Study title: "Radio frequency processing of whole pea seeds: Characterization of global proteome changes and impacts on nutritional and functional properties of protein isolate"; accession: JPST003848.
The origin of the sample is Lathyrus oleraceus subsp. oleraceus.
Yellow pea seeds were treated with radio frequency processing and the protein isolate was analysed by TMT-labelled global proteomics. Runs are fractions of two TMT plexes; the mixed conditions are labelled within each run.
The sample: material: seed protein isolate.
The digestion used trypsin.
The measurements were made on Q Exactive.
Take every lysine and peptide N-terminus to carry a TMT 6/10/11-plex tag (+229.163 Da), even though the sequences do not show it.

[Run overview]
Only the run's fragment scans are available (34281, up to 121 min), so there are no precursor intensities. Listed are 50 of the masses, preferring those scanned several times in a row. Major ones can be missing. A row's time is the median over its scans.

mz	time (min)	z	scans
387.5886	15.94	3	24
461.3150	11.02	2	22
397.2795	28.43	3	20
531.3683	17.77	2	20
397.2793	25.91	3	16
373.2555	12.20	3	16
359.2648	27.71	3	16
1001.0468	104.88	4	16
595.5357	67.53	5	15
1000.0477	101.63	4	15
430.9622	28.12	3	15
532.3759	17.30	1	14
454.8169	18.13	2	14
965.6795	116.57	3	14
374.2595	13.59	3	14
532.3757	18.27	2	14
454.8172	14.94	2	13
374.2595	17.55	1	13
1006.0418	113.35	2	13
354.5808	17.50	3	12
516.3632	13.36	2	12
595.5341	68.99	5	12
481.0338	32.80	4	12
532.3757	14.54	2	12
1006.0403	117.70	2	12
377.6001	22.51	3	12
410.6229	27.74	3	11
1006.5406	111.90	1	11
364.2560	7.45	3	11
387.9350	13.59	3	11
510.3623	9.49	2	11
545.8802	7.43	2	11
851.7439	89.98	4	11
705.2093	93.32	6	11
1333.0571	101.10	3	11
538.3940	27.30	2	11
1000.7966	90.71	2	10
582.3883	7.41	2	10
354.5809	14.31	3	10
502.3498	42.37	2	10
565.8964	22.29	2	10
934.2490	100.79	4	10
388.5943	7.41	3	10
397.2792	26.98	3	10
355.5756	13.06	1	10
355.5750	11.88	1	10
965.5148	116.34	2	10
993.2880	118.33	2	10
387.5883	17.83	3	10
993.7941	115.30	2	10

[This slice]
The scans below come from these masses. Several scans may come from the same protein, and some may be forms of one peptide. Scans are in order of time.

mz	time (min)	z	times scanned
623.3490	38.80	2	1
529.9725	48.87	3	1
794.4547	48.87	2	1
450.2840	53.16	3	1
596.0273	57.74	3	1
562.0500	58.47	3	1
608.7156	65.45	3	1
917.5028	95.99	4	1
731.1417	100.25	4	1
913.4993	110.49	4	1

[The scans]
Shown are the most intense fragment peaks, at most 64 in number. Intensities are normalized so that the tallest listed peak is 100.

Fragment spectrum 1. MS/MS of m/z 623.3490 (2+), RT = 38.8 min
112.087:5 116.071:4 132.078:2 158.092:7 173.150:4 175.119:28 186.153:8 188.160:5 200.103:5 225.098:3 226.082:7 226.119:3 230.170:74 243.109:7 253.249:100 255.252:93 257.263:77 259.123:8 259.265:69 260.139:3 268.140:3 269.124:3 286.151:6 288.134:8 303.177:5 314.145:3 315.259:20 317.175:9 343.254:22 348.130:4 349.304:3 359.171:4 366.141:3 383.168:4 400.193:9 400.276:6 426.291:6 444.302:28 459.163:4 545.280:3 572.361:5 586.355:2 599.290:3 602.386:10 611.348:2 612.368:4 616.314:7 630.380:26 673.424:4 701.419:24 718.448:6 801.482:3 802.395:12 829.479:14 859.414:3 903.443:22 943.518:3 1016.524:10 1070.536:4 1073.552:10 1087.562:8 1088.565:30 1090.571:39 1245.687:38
Possible identities: {"LTWAQNQR": "99%"}
Explained peaks: immonium R-NH3 at 112.087; y1-NH3 at 158.092; y1 at 175.119; whole tag at 230.170; y2-NH3 at 286.151; y2 at 303.177; int. AQN at 314.145; a1 at 315.259; b1 at 343.254; int. TWA at 359.171; y3-NH3 at 400.193; b2-H2O at 426.291; b2 at 444.302; y4 at 545.280; y5-NH3 at 599.290; a3 at 602.386; b3-H2O at 612.368; y5 at 616.314; b3 at 630.380; a4 at 673.424; b4 at 701.419; a5 at 801.482; y6 at 802.395; b5 at 829.479; y7 at 903.443; b6 at 943.518; p at 1245.687

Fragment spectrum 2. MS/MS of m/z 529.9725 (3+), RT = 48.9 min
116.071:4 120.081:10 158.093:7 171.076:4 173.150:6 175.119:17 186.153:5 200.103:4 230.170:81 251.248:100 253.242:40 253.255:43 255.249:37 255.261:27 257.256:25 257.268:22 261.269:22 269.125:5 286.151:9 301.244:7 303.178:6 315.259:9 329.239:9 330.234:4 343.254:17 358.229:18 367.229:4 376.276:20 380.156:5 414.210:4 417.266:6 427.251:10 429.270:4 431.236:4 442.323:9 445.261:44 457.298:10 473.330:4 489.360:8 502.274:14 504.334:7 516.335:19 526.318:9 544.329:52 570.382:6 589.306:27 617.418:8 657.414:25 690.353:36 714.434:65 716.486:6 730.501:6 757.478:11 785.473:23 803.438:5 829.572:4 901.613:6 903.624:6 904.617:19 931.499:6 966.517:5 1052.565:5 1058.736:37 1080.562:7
Possible identities: {"QSVLGAITSAQQR": "99%"}
Explained peaks: y1-NH3 at 158.093; y1 at 175.119; whole tag at 230.170; y2-NH3 at 286.151; y2 at 303.178; a1 at 330.234; b1 at 358.229; y3-NH3 at 414.210; a2 at 417.266; b2-H2O at 427.251; y3 at 431.236; b2 at 445.261; y4 at 502.274; a3 at 516.335; b3-H2O at 526.318; b3 at 544.329; y5 at 589.306; b4 at 657.414; y6 at 690.353; b5 at 714.434; a6 at 757.478; b6 at 785.473; y7 at 803.438; y9 at 931.499

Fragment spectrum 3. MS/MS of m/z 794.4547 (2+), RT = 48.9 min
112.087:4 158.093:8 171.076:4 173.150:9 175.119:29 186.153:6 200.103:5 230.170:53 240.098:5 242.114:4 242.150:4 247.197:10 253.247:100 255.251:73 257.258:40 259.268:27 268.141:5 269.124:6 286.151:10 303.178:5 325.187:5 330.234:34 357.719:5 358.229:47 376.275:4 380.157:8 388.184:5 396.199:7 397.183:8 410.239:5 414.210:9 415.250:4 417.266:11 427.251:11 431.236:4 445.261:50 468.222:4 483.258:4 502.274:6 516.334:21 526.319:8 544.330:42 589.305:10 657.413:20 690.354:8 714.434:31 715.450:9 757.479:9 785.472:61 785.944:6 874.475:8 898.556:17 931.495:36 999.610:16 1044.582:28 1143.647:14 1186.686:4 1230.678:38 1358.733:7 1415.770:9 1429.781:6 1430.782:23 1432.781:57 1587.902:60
Same neutral mass as scan 2, in a different charge state and at about the same time. Shared peaks include scan 2's b6, y1, y2, y3, y4, y5, y6 and y9.
Possible identities: {"QSVLGAITSAQQR": "99%"}
Explained peaks: immonium R-NH3 at 112.087; y1-NH3 at 158.093; y1 at 175.119; int. AQ at 200.103; whole tag at 230.170; int. LGA at 242.150; y2-NH3 at 286.151; y2 at 303.178; a1 at 330.234; b1 at 358.229; int. TSAQ at 388.184; y3-NH3 at 414.210; a2 at 417.266; b2-H2O at 427.251; y3 at 431.236; b2 at 445.261; y4 at 502.274; a3 at 516.334; b3-H2O at 526.319; b3 at 544.330; y5 at 589.305; b4 at 657.413; y6 at 690.354; b5 at 714.434; a6 at 757.479; b6 at 785.472; p-NH3^2+ at 785.944; y8 at 874.475; b7 at 898.556; y9 at 931.495; b8 at 999.610; y10 at 1044.582; y11 at 1143.647; y12 at 1230.678; p at 1587.902

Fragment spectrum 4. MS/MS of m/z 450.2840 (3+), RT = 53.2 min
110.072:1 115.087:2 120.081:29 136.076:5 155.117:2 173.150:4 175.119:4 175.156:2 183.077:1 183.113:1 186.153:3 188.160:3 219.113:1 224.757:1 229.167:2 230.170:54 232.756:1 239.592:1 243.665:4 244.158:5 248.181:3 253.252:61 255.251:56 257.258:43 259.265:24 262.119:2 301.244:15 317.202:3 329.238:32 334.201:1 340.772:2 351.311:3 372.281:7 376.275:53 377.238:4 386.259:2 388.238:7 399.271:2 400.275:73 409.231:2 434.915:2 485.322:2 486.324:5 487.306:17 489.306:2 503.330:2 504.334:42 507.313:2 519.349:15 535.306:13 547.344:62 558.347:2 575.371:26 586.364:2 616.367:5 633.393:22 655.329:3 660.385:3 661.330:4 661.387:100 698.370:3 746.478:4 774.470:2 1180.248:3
Possible identities: {"VAFNIAQK": "99%"}
Explained peaks: immonium F at 120.081; int. AF at 219.113; whole tag at 230.170; y2-NH3^2+ at 244.158; int. FN at 262.119; a1 at 301.244; b1 at 329.238; a2 at 372.281; y1 at 376.275; b2 at 400.275; y2-H2O at 486.324; y2-NH3 at 487.306; y2 at 504.334; a3 at 519.349; b3 at 547.344; y3-NH3 at 558.347; y3 at 575.371; a4 at 633.393; b4 at 661.387; a5 at 746.478; b5 at 774.470

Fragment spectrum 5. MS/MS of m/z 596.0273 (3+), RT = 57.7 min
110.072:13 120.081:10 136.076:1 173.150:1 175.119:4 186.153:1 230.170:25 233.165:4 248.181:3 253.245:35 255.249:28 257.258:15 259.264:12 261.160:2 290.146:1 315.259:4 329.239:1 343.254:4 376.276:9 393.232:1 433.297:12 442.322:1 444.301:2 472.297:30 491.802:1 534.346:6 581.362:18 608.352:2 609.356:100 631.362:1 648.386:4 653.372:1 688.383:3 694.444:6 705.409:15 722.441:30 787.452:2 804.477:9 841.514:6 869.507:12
Possible identities: {"IEHIFLVGNTGK": "99%"}
Explained peaks: immonium H at 110.072; immonium F at 120.081; whole tag at 230.170; int. IF-CO at 233.165; int. IF at 261.160; a1 at 315.259; b1 at 343.254; y1 at 376.276; y2 at 433.297; a2 at 444.301; b2 at 472.297; b6^2+ at 491.802; y3 at 534.346; a3 at 581.362; b3 at 609.356; y4-NH3 at 631.362; y4 at 648.386; y5-NH3 at 688.383; a4 at 694.444; y5 at 705.409; b4 at 722.441; y6-NH3 at 787.452; y6 at 804.477; a5 at 841.514; b5 at 869.507

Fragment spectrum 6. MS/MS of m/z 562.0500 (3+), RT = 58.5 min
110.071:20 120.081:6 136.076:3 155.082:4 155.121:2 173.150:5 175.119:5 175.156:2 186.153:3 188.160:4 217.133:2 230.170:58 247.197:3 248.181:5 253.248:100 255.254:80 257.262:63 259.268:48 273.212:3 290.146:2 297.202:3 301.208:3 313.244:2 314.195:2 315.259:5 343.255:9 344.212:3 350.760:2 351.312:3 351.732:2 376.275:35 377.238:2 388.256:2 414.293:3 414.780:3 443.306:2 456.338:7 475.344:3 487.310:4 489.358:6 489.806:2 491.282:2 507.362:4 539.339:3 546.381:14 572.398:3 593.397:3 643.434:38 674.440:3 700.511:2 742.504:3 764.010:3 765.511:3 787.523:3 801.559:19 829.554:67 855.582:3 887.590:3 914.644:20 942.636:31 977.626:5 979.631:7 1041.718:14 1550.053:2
Possible identities: {"IKELVPGIK": "99%"}
Explained peaks: whole tag at 230.170; a1 at 315.259; b1 at 343.255; b2^2+ at 350.760; y1 at 376.275; y2 at 489.358; y3 at 546.381; y4 at 643.434; b2 at 700.511; y5 at 742.504; a3 at 801.559; b3 at 829.554; y6 at 855.582; a4 at 914.644; b4 at 942.636; b5 at 1041.718

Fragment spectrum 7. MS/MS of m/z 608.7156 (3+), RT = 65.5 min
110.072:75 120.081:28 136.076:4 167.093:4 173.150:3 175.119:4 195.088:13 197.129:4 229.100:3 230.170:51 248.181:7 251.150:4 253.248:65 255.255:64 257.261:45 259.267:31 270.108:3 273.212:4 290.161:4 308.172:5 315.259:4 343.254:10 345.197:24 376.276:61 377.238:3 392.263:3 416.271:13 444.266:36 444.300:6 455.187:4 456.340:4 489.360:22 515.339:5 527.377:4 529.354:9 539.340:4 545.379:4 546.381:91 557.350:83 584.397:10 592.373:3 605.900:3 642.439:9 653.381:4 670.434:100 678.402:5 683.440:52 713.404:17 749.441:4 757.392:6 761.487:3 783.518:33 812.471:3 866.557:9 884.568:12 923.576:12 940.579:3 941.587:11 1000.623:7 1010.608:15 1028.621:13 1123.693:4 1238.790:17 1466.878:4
Possible identities: {"DVLLLTGSLHGIK": "99%"}
Explained peaks: immonium H at 110.072; int. HG-CO at 167.093; int. HG at 195.088; whole tag at 230.170; int. LH at 251.150; int. LHG at 308.172; b1 at 345.197; y1 at 376.276; a2 at 416.271; b2 at 444.266; y2 at 489.360; a3 at 529.354; b3-H2O at 539.340; y3 at 546.381; b3 at 557.350; a4 at 642.439; b4 at 670.434; y4 at 683.440; b5 at 783.518; b6-H2O at 866.557; b6 at 884.568; b7-H2O at 923.576; y7 at 940.579; b7 at 941.587; a8 at 1000.623; b8-H2O at 1010.608; b8 at 1028.621; b9-H2O at 1123.693

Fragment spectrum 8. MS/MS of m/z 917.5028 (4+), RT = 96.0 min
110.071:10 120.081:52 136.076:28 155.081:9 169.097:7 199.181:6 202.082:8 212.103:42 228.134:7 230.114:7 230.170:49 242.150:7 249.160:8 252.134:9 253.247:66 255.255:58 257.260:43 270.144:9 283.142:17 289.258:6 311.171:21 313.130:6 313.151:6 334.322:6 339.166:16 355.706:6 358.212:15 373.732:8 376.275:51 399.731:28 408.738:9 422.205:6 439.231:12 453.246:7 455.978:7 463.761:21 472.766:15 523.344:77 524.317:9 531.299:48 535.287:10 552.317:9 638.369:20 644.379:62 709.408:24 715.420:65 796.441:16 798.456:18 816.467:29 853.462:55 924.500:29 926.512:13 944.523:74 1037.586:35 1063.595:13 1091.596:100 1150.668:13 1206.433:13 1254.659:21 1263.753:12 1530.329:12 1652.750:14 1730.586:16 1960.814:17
Possible identities: {"TAELATQFYINPATSQPNVAGLILAGSADFK": "99%"}
Explained peaks: immonium F at 120.081; immonium Y at 136.076; int. PA at 169.097; int. NP at 212.103; int. IN at 228.134; int. TQ at 230.114; whole tag at 230.170; int. AGL at 242.150; int. PAT-H2O at 252.134; int. PAT at 270.144; int. NPA at 283.142; int. PNV at 311.171; int. SQP at 313.151; y1 at 376.275; int. QPNV at 439.231; y2 at 523.344; b3 at 531.299; int. PNVAGL at 552.317; y3 at 638.369; b4 at 644.379; y4 at 709.408; b5 at 715.420; y5 at 796.441; b6-H2O at 798.456; b6 at 816.467; y6 at 853.462; y7 at 924.500; b7-H2O at 926.512; b7 at 944.523; y8 at 1037.586; a8 at 1063.595; b8 at 1091.596; y9 at 1150.668; b9 at 1254.659; y10 at 1263.753

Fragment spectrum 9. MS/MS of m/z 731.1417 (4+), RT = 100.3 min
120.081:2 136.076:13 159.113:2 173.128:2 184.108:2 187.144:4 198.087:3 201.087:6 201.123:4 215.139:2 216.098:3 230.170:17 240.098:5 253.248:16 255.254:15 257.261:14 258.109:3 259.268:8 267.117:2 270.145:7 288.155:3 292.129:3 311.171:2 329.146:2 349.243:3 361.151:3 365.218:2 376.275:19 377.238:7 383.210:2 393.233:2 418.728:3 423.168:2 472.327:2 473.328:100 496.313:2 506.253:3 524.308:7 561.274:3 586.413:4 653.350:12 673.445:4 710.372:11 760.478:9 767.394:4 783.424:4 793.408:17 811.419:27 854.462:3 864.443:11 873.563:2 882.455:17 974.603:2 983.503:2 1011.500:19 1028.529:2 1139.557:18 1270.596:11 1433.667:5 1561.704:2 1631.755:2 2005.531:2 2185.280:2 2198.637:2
Possible identities: {"FFEGTAEQMYQSLSVTLSSLPK": "99%"}
Explained peaks: immonium F at 120.081; immonium Y at 136.076; int. SL-CO at 173.128; int. TL-CO at 187.144; int. QS-H2O at 198.087; int. AE at 201.087; int. SL at 201.123; int. TL at 215.139; int. QS at 216.098; whole tag at 230.170; int. EQ-H2O at 240.098; int. EQ at 258.109; int. SLS-H2O at 270.145; int. SLS at 288.155; int. YQ at 292.129; int. AEQ at 329.146; a1 at 349.243; y1 at 376.275; b1 at 377.238; int. QMY at 423.168; y2 at 473.328; a2 at 496.313; b2 at 524.308; y3 at 586.413; b3 at 653.350; y4 at 673.445; b4 at 710.372; y5 at 760.478; a5 at 783.424; b5-H2O at 793.408; b5 at 811.419; a6 at 854.462; b6-H2O at 864.443; y6 at 873.563; b6 at 882.455; y7 at 974.603; a7 at 983.503; b7 at 1011.500; b8 at 1139.557; b9 at 1270.596; b10 at 1433.667

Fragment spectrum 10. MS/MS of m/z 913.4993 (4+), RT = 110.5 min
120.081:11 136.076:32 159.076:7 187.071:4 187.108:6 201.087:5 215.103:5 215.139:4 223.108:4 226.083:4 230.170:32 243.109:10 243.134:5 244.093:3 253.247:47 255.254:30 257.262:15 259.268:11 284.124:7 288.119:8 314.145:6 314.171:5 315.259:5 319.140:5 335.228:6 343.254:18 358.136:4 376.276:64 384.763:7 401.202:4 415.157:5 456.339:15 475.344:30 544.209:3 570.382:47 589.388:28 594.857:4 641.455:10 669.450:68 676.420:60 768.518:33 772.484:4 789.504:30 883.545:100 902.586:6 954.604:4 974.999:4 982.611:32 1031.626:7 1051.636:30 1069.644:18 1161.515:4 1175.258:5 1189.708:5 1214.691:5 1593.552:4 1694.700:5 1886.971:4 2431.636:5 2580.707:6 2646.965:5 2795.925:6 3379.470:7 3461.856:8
Possible identities: {"ILNVVDVSYGGENGFNQAIELSAEILSNVK": "99%"}
Explained peaks: immonium F at 120.081; immonium Y at 136.076; int. SA at 159.076; int. GE at 187.071; int. VS at 187.108; int. AE at 201.087; int. VD at 215.103; int. IE-CO at 215.139; int. EN-H2O at 226.083; whole tag at 230.170; int. NQ at 243.109; int. IE at 243.134; int. EN at 244.093; int. SAE at 288.119; int. NQA at 314.145; int. VVD at 314.171; a1 at 315.259; int. NGF at 319.140; b1 at 343.254; int. GGEN at 358.136; y1 at 376.276; int. VDVS at 401.202; b2 at 456.339; y2 at 475.344; b3 at 570.382; y3 at 589.388; a4 at 641.455; b4 at 669.450; y4 at 676.420; b5 at 768.518; y5-NH3 at 772.484; y5 at 789.504; b6 at 883.545; y6 at 902.586; b7 at 982.611; y7 at 1031.626; b8-H2O at 1051.636; b8 at 1069.644; y9 at 1189.708; b9-H2O at 1214.691

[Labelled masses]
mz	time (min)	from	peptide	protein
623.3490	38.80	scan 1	LTWAQNQR	hydroxyacylglutathione hydrolase (A0A9D5B4P6)
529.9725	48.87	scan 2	QSVLGAITSAQQR	Ethylene-responsive transcription factor 13 (A0A9D5BKB0)
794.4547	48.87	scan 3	QSVLGAITSAQQR	Ethylene-responsive transcription factor 13 (A0A9D5BKB0)
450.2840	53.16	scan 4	VAFNIAQK	3-isopropylmalate dehydrogenase (A0A9D5AM99)
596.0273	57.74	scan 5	IEHIFLVGNTGK	Dolichyl-diphosphooligosaccharide--protein glycosyltransferase subunit 2 (A0A9D5A592)
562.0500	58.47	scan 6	IKELVPGIK	hydroxyacylglutathione hydrolase (A0A9D5B4P6)
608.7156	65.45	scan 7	DVLLLTGSLHGIK	3-isopropylmalate dehydrogenase (A0A9D5AM99)
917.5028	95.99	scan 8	TAELATQFYINPATSQPNVAGLILAGSADFK	a variant or close relative of Ethylene-responsive transcription factor 13 (A0A9D5BKB0)
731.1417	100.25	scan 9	FFEGTAEQMYQSLSVTLSSLPK	hydroxyacylglutathione hydrolase (A0A9D5B4P6)
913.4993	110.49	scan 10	ILNVVDVSYGGENGFNQAIELSAEILSNVK	Ethylene-responsive transcription factor 13 (A0A9D5BKB0)

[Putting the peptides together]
- Scans 1, 6 and 9: 3 peptides of hydroxyacylglutathione hydrolase (KIW84_021973, A0A9D5B4P6). These scans cover residues 66-74, 145-166 and 198-205 of its 258 residues.
- Scans 2, 3, 8 and 10: 3 peptides of Ethylene-responsive transcription factor 13 (KIW84_013405, A0A9D5BKB0) or of its close relatives.
- Scans 4 and 7: 2 peptides of 3-isopropylmalate dehydrogenase (KIW84_058357, A0A9D5AM99). These scans cover residues 64-76 and 216-223 of its 408 residues.